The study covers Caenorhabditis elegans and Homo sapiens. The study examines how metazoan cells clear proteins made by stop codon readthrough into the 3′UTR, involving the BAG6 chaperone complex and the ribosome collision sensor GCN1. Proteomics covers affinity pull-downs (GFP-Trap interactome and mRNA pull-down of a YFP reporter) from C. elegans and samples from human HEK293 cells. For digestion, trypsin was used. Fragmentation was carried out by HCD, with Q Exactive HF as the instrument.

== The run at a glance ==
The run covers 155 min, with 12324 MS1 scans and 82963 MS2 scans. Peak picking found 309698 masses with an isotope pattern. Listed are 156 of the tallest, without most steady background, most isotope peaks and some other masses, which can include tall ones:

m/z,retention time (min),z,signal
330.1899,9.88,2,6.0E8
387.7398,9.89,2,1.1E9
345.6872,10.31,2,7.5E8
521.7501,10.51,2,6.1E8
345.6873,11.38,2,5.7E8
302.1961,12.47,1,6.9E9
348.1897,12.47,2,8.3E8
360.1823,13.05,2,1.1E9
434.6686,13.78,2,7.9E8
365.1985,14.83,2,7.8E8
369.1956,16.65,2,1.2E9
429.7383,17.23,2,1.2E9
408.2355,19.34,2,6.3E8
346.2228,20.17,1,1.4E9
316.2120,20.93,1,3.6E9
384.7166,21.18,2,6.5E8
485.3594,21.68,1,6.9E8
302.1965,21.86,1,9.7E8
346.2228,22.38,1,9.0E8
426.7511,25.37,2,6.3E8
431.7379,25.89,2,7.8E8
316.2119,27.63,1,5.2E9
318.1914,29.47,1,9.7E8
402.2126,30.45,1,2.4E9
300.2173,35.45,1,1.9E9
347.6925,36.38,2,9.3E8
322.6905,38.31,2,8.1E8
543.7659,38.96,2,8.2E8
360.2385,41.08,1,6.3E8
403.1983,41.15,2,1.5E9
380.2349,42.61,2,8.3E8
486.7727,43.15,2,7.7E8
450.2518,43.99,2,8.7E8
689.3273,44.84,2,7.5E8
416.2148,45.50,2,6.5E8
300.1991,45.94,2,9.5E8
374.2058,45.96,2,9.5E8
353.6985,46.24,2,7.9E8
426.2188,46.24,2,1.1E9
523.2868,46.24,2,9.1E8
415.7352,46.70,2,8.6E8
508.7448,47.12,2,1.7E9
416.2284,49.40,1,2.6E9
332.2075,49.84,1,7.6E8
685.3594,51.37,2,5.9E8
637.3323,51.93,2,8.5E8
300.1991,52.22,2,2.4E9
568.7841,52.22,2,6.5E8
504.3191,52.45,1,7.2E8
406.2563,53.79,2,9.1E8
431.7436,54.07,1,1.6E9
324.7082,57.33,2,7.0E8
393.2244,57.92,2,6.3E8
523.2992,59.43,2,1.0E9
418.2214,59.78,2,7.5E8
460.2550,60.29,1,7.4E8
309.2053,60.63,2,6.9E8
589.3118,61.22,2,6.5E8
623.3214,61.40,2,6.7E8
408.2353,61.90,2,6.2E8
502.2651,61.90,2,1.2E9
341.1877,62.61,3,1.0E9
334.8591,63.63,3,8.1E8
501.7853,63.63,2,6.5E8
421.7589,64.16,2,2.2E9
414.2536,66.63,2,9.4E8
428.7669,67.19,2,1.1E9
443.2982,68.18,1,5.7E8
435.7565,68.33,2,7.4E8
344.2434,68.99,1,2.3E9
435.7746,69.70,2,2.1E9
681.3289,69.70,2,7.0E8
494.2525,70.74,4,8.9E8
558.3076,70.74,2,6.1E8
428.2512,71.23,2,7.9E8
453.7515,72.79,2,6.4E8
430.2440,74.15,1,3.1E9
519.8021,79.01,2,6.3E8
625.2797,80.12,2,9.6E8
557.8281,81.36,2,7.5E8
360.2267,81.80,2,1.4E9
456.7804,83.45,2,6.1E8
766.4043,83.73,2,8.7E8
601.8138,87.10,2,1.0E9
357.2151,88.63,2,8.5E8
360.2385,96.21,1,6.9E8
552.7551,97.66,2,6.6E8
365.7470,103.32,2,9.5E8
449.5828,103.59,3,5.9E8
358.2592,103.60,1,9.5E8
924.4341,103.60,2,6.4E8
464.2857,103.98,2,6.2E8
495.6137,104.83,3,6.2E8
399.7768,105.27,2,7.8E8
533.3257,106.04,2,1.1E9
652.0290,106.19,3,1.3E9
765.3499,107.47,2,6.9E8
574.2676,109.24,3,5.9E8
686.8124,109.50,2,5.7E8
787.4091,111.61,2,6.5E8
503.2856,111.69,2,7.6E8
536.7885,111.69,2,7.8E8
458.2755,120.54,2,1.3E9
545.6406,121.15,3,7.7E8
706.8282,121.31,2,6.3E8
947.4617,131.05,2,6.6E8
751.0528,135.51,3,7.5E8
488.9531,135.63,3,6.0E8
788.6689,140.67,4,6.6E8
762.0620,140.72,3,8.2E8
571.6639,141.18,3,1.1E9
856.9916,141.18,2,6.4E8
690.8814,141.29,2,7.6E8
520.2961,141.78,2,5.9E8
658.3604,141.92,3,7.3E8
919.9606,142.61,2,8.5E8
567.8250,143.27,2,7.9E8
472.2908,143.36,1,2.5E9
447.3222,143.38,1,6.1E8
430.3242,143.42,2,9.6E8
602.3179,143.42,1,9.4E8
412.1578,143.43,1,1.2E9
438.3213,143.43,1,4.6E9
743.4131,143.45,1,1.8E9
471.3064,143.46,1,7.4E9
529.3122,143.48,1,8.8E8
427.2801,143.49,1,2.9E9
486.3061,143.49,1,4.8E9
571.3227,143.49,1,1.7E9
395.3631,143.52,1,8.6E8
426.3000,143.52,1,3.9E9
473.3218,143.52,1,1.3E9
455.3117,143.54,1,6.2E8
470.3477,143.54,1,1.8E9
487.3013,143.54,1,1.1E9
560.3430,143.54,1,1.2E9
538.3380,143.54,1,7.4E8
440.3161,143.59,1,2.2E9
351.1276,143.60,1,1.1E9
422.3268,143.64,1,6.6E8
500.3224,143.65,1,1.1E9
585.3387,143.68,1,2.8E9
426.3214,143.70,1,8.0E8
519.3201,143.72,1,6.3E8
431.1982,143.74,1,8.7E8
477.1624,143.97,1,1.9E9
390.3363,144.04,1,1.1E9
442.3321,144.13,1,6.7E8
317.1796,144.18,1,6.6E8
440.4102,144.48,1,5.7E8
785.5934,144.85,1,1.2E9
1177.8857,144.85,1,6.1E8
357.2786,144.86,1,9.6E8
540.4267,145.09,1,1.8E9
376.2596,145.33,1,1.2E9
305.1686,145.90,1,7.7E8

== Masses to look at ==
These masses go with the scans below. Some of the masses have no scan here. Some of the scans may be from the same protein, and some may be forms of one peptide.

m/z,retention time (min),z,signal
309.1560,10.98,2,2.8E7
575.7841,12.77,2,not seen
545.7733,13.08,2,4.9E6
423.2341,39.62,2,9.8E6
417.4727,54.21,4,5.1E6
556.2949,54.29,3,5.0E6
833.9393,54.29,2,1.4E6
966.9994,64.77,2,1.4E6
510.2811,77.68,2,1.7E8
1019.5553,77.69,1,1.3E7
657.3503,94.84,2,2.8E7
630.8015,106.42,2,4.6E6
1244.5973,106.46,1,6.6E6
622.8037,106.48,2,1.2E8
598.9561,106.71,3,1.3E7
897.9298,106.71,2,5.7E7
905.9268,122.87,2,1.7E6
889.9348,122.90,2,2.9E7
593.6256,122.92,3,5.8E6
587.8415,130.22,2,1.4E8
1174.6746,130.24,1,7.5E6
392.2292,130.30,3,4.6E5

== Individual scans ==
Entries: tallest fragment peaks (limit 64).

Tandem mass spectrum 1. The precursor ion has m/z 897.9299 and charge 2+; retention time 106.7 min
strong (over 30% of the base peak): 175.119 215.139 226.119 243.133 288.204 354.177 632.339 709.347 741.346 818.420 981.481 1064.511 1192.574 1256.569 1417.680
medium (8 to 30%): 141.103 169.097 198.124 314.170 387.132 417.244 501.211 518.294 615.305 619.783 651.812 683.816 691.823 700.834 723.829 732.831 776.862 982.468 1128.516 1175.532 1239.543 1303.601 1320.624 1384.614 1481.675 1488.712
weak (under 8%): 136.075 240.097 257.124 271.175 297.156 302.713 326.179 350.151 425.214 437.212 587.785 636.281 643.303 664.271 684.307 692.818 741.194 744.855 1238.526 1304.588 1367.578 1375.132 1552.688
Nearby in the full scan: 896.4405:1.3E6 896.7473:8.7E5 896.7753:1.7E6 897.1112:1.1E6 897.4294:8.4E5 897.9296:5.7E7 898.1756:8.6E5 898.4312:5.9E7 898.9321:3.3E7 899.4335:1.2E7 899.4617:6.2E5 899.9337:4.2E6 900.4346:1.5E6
Interpreted peaks: y1 +R 175.119, y2 +L 288.204, y3 +E 417.244, y4 +T 518.294, y5 +N 632.339, y6 +W 818.420, y7 +Y 981.481, y8 +M(+15.99) 1128.516, y9 +Q 1256.569, y10 +Q 1384.614, y10^2+ 692.818, y11 +P 1481.675, y11^2+ 741.346, y12^2+ +A 776.862, b2 +LE 243.133, b3 +A 314.170, y2-17 271.175, y5-17 615.305, y8-64 1064.511, y9-64 1192.574, y9-17 1239.543, y9-18^2+ 619.783, y10-64 1320.624, y10-18^2+ 683.816, y10-17^2+ 684.307, y11-64 1417.680, y11-64^2+ 709.347, y11-17^2+ 732.831, y12-64 1488.712, a2 215.139, int AP-28 141.103, int AP 169.097, int PQ-28 198.124, int PQ 226.119, int QQ 257.124, int APQ 297.156, int YW 350.151, int PQQ 354.177, int APQQ 425.214, int PQQM(+15.99) 501.211, int PQQM(+15.99)Y 664.271, immonium Y 136.075
Proposed peptide: LEAPQQM(+15.99)YWNTELR
Certainty: 99%
Close rivals: -

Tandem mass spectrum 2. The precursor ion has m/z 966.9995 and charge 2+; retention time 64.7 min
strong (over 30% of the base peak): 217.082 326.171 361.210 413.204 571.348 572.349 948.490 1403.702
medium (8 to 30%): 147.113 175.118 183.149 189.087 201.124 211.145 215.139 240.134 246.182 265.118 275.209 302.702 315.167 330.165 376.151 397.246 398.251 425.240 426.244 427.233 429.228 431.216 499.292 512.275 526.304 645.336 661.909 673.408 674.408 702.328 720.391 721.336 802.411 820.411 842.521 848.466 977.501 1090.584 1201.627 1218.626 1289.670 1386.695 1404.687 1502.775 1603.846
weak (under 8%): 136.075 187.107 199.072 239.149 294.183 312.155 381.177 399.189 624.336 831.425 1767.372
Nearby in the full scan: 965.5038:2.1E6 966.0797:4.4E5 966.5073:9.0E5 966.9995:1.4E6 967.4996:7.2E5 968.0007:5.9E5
Interpreted peaks: y1 +K 147.113, y2 +K 275.209, y6 720.391, y8 +EQ 977.501, y9 +L 1090.584, y10 +Q 1218.626, y11 +A 1289.670, y11^2+ 645.336, y12 +N 1403.702, y13 +V 1502.775, y14 +T 1603.846, y14^2+ 802.411, b2 +SE 217.082, b3 +I 330.165, b4 +T 431.216, y7-17 831.425, y10-17 1201.627, y12-17 1386.695, b2-18 199.072, b3-18 312.155, b4-18 413.204, b5-18 512.275, a2 189.087, int TVN 315.167, int NAQL 427.233
Proposed peptide: SEITVNAQLEQSTEQKK
Certainty: 99%
Close rivals: -

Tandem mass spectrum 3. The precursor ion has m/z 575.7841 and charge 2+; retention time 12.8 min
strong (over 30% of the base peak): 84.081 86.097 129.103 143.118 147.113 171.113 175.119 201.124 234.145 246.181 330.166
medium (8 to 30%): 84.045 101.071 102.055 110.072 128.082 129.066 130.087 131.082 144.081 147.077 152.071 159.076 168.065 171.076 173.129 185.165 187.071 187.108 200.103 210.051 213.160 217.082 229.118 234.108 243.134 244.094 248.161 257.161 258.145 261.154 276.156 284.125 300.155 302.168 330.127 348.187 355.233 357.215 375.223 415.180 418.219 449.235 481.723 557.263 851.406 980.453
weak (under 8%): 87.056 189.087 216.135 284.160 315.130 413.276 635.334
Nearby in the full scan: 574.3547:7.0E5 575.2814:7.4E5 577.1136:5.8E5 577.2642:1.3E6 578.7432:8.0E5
Interpreted peaks: y1 +K 147.113, y2 +N 261.154, y3 +S 348.187, y4 +T 449.235, y5 +K(+58.01) 635.334, y7 +SE 851.406, y8 +E 980.453, b2 +GL 171.113, b3 +E 300.155, y1-18 129.103, y1-17 130.087, y8-18^2+ 481.723, a2 143.118, int LES 330.166, immonium E-18 84.045, immonium K-17 84.081, immonium L/I 86.097, immonium N 87.056, immonium E 102.055
Proposed peptide: GLESEK(+58.01)TSNK
Certainty: 75%
Close rivals: -

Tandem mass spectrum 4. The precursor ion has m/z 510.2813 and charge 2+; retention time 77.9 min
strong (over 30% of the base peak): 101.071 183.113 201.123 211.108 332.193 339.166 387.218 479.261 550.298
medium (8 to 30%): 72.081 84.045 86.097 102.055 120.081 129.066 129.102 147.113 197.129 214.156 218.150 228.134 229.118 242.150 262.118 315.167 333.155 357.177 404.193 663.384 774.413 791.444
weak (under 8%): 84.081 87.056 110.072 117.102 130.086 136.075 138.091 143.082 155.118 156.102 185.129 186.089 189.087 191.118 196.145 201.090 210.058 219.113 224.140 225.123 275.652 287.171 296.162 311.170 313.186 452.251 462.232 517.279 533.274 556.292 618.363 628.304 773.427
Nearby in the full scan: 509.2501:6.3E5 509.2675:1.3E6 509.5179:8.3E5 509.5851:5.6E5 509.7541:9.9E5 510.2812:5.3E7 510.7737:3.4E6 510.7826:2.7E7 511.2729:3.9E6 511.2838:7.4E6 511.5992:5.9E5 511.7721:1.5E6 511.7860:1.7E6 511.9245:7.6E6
Interpreted peaks: y1 +K 147.113, y2 +A 218.150, y3 +N 332.193, y4 +F 479.261, y5 +A 550.298, y5^2+ 275.652, y6 +L 663.384, y7 +Q 791.444, b2 +EV 229.118, b3 +Q 357.177, y1-18 129.102, y1-17 130.086, y3-17 315.167, y4-17 462.232, y5-17 533.274, y7-17 774.413, b2-18 211.108, b3-18 339.166, b4-18 452.251, a1 102.055, a2 201.123, int LA 185.129, int NA 186.089, int AF-28 191.118, int QL-28 214.156, int AF 219.113, int VQ 228.134, int QL 242.150, int FN 262.118, int QLA 313.186, int AFN 333.155, int AFNA 404.193, immonium V 72.081, immonium E-18 84.045, immonium K-17 84.081, immonium L/I 86.097, immonium N 87.056, immonium Q 101.071, immonium F 120.081
Proposed peptide: EVQLAFNAK
Certainty: 99%
Close rivals: -

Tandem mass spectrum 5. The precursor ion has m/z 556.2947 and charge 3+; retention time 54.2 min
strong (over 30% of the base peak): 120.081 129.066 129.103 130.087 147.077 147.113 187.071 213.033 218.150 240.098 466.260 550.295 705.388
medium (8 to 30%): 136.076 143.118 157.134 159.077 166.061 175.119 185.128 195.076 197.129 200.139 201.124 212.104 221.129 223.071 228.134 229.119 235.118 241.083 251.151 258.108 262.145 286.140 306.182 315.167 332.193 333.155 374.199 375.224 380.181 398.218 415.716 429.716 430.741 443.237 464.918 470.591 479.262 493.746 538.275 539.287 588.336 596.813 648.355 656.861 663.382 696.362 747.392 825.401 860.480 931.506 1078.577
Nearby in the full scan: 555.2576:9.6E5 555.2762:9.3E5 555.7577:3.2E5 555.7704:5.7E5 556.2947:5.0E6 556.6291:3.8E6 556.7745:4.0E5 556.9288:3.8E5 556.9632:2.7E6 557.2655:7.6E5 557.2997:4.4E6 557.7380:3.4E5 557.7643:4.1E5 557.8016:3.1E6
Compared with scan 4, this peptide measures about 647.31 Da heavier. The peaks in common include scan 4's y1, y2, y3, y4, y5 and y6.
Interpreted peaks: y1 +K 147.113, y2 +A 218.150, y3 +N 332.193, y4 +F 479.262, y5 +A 550.295, y6 +L 663.382, y10^2+ 588.336, y11^2+ +H 656.861, y12^2+ +P 705.388, y12^3+ 470.591, b2 +EQ 258.108, y1-18 129.103, y1-17 130.087, y2-18 200.139, y2-17 201.124, y3-17 315.167, b2-18 240.098, b2-17 241.083, b6-18^2+ 380.181, b7-18^2+ 429.716, b8-18^2+ 493.746, int LA-28 157.134, int LA 185.128, int VQ 228.134, int EV 229.119, int PH 235.118, int AFN 333.155, int PHREVQ 747.392, immonium F 120.081
Proposed peptide: EQPHREVQLAFNAK
Certainty: 98%
Close rivals: -

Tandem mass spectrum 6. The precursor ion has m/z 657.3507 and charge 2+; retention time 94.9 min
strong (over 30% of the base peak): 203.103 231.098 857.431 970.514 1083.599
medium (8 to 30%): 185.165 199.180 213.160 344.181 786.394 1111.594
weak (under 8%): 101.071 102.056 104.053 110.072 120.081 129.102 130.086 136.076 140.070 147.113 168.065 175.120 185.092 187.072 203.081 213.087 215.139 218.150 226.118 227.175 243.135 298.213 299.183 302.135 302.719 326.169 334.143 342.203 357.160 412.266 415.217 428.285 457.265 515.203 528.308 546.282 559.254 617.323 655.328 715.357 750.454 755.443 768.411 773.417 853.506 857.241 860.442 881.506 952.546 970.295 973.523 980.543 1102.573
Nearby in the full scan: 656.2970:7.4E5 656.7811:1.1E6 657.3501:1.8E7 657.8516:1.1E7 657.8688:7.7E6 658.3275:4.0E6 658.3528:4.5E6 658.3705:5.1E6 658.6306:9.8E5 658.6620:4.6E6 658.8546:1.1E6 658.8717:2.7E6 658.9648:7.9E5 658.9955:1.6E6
Interpreted peaks: y2 +PS 203.103, y3 +M 334.143, y5 +PQ 559.254, y6 +R 715.357, y7 +A 786.394, y8 +A 857.431, y9 +L 970.514, y10 +L 1083.599, b2 +TE 231.098, b3 +L 344.181, b4 +L 457.265, b5 +A 528.308, b7 +AR 755.443, b10 +PQM 1111.594, y2-18 185.092, b2-18 213.087, b3-18 326.169, int LL-28 199.180, int EL-28 215.139, int PQ 226.118, int LL 227.175, int EL 243.135, int LLA 298.213, int AAR 299.183, int PQM 357.160, int LAAR 412.266, immonium Q 101.071, immonium E 102.056, immonium M 104.053
Proposed peptide: TELLAARPQMPS
Certainty: 99%
Close rivals: -

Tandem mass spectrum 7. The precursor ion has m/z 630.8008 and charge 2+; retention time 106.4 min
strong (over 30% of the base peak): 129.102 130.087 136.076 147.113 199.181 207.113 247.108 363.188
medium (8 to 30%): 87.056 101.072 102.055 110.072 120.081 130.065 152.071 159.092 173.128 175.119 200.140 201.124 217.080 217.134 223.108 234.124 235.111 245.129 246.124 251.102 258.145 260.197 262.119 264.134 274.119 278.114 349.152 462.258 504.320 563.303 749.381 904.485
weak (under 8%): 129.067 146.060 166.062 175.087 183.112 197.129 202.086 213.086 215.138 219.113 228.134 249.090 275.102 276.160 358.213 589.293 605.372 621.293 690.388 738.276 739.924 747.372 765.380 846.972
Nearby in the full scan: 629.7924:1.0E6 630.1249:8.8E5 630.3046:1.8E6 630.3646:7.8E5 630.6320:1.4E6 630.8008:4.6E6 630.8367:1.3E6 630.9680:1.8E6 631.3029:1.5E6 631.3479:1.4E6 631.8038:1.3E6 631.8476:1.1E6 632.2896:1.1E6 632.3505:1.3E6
Interpreted peaks: y1 +K 147.113, y2 +E 276.160, y3 +S 363.188, y4 +V 462.258, y5 +T 563.303, y6 +W(+15.99) 765.380, b2 +AY 235.111, b3 +N 349.152, y1-18 129.102, y1-17 130.087, y2-18 258.145, y6-18 747.372, a2 207.113, int TV-28 173.128, int TV-18 183.112, int TV 201.124, int NF-28 234.124, int NF 262.119, int YN 278.114, immonium N 87.056, immonium E 102.055, immonium F 120.081, immonium Y 136.076, immonium W 159.092
Proposed peptide: AYNFW(+15.99)TVSEK
Certainty: 75%
Close rivals: -

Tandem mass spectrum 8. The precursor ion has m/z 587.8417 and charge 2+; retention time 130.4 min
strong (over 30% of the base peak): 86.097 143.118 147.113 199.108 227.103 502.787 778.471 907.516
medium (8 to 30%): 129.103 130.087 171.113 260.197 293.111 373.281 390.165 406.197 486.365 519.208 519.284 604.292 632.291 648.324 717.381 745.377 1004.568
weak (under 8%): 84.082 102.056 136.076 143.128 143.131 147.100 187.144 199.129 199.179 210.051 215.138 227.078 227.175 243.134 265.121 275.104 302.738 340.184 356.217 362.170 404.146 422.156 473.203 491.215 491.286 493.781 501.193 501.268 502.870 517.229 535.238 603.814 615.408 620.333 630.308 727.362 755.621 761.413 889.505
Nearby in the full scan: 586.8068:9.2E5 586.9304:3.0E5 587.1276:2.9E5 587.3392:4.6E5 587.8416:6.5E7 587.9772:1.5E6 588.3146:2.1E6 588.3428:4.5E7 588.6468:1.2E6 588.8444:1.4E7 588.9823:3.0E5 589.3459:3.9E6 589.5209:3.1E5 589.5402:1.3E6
Interpreted peaks: y1 +K 147.113, y2 +I 260.197, y3 +L 373.281, y4 +L 486.365, y5 +E 615.408, y6 +Y 778.471, y7 +E 907.516, y8 +P 1004.568, y8^2+ 502.787, b2 +GI 171.113, y1-18 129.103, y1-17 130.087, y7-18 889.505, y8-18^2+ 493.781, a2 143.118, int PE-28 199.108, int LL-28 199.179, int EL-28 215.138, int PE 227.103, int LL 227.175, int EL 243.134, int EY-28 265.121, int EY-18 275.104, int EY 293.111, int IPE 340.184, int ELL 356.217, int PEY 390.165, int EYE-18 404.146, int YEL 406.197, int EYE 422.156, int PEYE 519.208, int YELL 519.284, int EYEL 535.238, int PEYEL 632.291, int PEYELL 745.377, immonium K-17 84.082, immonium L/I 86.097, immonium E 102.056, immonium Y 136.076
Proposed peptide: GIPEYELLIK
Certainty: 99%
Close rivals: -

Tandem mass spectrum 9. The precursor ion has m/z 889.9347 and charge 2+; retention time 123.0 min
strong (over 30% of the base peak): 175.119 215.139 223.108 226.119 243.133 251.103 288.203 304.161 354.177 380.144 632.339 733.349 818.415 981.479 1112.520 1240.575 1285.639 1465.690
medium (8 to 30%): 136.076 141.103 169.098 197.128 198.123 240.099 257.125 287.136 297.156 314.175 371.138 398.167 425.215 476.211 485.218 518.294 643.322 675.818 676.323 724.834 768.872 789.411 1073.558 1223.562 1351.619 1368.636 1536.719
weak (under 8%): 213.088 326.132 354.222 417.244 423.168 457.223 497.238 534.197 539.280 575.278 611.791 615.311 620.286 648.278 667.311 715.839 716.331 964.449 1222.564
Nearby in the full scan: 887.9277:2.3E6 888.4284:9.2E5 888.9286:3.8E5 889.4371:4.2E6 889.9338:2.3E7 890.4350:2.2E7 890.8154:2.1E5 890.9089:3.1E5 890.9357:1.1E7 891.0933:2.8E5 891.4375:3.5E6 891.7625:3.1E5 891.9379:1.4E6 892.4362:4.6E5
Against scan 1, the neutral mass is about 15.99 Da lighter. The peaks in common include scan 1's b3, y1, y2, y3, y4, y5, y6 and y7. Moved by the same mass, divided by the ion's charge: that scan's y8 to 1112.520, y9 to 1240.575, y10 to 1368.636, y11 to 1465.690, y11^2+ to 733.349.
Interpreted peaks: y1 +R 175.119, y2 +L 288.203, y3 +E 417.244, y4 +T 518.294, y5 +N 632.339, y6 +W 818.415, y7 +Y 981.479, y8 +M 1112.520, y9 +Q 1240.575, y10 +Q 1368.636, y11 +P 1465.690, y11^2+ 733.349, y12 +A 1536.719, y12^2+ 768.872, b2 +LE 243.133, b3 +A 314.175, b5 +PQ 539.280, y5-17 615.311, y7-17 964.449, y9-18 1222.564, y9-17 1223.562, y9-18^2+ 611.791, y10-17 1351.619, y10-18^2+ 675.818, y11-17^2+ 724.834, a2 215.139, int AP-28 141.103, int AP 169.098, int PQ-28 198.123, int PQ 226.119, int QQ 257.125, int APQ 297.156, int PQQ 354.177, int QMY 423.168, int APQQ 425.215, int PQQM 485.218, int PQQMY 648.278, immonium Y 136.076, y10-18^2+ 13C 676.323
Proposed peptide: LEAPQQMYWNTELR
Certainty: 99%
Close rivals: -

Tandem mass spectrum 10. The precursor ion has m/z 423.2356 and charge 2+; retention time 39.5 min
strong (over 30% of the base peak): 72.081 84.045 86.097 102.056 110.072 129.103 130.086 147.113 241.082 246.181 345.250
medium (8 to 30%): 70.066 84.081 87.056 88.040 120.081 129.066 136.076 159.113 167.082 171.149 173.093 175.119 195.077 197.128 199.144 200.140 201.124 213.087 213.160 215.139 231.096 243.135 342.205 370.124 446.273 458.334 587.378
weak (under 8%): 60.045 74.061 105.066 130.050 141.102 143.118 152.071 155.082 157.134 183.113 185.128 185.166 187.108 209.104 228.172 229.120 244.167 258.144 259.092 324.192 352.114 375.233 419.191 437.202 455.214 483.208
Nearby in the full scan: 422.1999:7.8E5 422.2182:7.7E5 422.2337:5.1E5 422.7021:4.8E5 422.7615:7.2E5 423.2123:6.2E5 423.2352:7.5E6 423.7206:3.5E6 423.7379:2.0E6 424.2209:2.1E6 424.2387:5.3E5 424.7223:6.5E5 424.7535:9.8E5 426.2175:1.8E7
Interpreted peaks: y1 +K 147.113, y2 +V 246.181, y3 +V 345.250, y4 +I 458.334, y5 +E 587.378, b2 +EE 259.092, y1-18 129.103, y1-17 130.086, y2-18 228.172, b2-18 241.082, b3-18 370.124, b4-18 483.208, a1 102.056, a2 231.096, int VV-28 171.149, int IV-28 185.166, int VV 199.144, int IV 213.160, int EI-28 215.139, int EI 243.135, int EIV-18 324.192, int EIV 342.205, immonium V 72.081, immonium E-18 84.045, immonium K-17 84.081, immonium L/I 86.097
Proposed peptide: EEEIVVK
Certainty: 98%
Close rivals: -

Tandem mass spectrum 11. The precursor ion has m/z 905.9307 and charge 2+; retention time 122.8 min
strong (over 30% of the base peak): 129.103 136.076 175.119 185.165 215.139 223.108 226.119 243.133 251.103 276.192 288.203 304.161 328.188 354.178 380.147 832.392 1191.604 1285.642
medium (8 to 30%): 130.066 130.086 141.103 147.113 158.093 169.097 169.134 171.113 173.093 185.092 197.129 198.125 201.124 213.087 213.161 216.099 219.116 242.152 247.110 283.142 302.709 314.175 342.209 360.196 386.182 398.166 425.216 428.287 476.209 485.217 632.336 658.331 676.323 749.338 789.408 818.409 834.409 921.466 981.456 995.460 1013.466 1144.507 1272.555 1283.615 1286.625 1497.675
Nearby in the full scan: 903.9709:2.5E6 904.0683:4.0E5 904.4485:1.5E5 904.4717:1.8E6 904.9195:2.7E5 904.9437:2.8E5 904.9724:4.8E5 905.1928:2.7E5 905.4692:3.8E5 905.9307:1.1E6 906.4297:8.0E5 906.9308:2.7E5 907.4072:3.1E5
Interpreted peaks: y1 +R 175.119, y2 +L 288.203, y5 +NTE 632.336, y6 +W 818.409, y8 +M(+31.99)Y 1144.507, y9 +Q 1272.555, y11 +PQ 1497.675, y11^2+ 749.338, b2 +LE 243.133, b3 +A 314.175, y1-17 158.093, a2 215.139, int PQQ 354.178, int APQQ 425.216, immonium Y 136.076
Proposed peptide: LEAPQQM(+31.99)YWNTELR
Certainty: 45%
Close rivals: LEAPQQMYW(+31.99)NTELR (prob. 25%)

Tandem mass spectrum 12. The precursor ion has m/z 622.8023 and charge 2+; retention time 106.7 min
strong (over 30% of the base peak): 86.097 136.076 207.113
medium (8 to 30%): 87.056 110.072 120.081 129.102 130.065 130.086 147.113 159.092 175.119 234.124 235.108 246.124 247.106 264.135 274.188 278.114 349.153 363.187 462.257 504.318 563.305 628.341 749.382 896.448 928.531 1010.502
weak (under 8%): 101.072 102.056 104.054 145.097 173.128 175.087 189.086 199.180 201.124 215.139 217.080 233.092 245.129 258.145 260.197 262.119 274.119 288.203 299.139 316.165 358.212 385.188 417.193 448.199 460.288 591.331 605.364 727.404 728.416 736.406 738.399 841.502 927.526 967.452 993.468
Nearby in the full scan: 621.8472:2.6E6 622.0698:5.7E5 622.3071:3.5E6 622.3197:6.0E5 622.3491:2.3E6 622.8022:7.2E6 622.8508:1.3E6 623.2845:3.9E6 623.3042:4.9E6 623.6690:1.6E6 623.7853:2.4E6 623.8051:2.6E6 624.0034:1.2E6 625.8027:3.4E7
Interpreted peaks: y1 +K 147.113, y3 +SE 363.187, y4 +V 462.257, y5 +T 563.305, y6 +W 749.382, y7 +F 896.448, y8 +N 1010.502, b2 +AY 235.108, b3 +N 349.153, y1-18 129.102, y1-17 130.086, y2-18 258.145, y8-17 993.468, a2 207.113, int TV-28 173.128, int SE-28 189.086, int TV 201.124, int SE 217.080, int NF-28 234.124, int NF 262.119, int YN 278.114, int NFW 448.199, immonium N 87.056, immonium E 102.056, immonium F 120.081, immonium Y 136.076, immonium W 159.092
Proposed peptide: AYNFWTVSEK
Certainty: 99%
Close rivals: -

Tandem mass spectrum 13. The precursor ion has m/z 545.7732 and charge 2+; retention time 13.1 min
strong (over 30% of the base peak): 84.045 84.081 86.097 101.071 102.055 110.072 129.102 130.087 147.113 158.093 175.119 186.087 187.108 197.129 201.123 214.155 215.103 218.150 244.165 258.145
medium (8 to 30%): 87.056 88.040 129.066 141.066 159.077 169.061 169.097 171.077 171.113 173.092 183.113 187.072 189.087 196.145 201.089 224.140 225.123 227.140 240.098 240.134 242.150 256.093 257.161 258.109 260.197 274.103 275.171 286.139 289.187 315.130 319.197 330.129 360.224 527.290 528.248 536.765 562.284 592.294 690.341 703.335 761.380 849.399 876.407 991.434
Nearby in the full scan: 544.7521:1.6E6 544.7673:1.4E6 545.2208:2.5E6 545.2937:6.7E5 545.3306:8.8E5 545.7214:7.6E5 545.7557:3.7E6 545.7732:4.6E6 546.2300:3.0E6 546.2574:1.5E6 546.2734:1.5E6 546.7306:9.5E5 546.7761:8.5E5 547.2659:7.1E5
Interpreted peaks: y1 +K 147.113, y2 +Q 275.171, y5 +STE 592.294, y7 +EQ 849.399, b2 +QL 242.150, y1-18 129.102, y1-17 130.087, y2-18 257.161, y2-17 258.145, b2-18 224.140, b2-17 225.123, a1 101.071, a2 214.155, precursor-18^2+ 536.765, immonium E-18 84.045, immonium K-17 84.081, immonium L/I 86.097, immonium E 102.055
Proposed peptide: QLEQSTEQK
Certainty: 99%
Close rivals: -

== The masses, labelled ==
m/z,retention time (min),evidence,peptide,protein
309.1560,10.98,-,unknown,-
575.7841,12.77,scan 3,GLESEK(+58.01)TSNK (uncertain),"vit-5 (or a close relative), if the peptide is right"
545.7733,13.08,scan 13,QLEQSTEQK,vit-5 (or a close relative)
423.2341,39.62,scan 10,EEEIVVK,vit-5 (or a close relative)
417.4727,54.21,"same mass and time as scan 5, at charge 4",EQPHREVQLAFNAK,vit-5
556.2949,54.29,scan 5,EQPHREVQLAFNAK,vit-5
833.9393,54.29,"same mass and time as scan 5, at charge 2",EQPHREVQLAFNAK,vit-5
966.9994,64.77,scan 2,SEITVNAQLEQSTEQKK,vit-5
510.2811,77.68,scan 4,EVQLAFNAK,vit-5
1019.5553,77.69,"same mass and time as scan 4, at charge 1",EVQLAFNAK,vit-5
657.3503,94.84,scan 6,TELLAARPQMPS,vit-5 (or a close relative)
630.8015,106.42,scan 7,AYNFW(+15.99)TVSEK (uncertain),"vit-5 (or a close relative), if the peptide is right"
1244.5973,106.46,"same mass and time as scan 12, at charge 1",AYNFWTVSEK,vit-5 (or a close relative)
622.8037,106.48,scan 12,AYNFWTVSEK,vit-5 (or a close relative)
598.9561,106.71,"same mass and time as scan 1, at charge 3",LEAPQQM(+15.99)YWNTELR,vit-5 (or a close relative)
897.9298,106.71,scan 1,LEAPQQM(+15.99)YWNTELR,vit-5 (or a close relative)
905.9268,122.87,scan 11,LEAPQQM(+31.99)YWNTELR (only a guess),"vit-5 (or a close relative), if the peptide is right"
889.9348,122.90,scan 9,LEAPQQMYWNTELR,vit-5 (or a close relative)
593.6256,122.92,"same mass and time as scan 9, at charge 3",LEAPQQMYWNTELR,vit-5 (or a close relative)
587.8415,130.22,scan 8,GIPEYELLIK,vit-5 (or a close relative)
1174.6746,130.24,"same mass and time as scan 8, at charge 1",GIPEYELLIK,vit-5 (or a close relative)
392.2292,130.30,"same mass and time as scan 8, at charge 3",GIPEYELLIK,vit-5 (or a close relative)

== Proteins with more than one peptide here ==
- Scans 1, 2, 4, 5, 6, 8, 9, 10, 12 and 13: 9 peptides of Vitellogenin-5 (vit-5, P06125). These scans cover residues 1082-1095, 1127-1138, 1145-1158, 1165-1181, 1192-1201, 1233-1242 and 1366-1372 of its 1603 residues. 6 of the peptides could also come from a close relative. Scans 3, 7 and 11 may belong here too.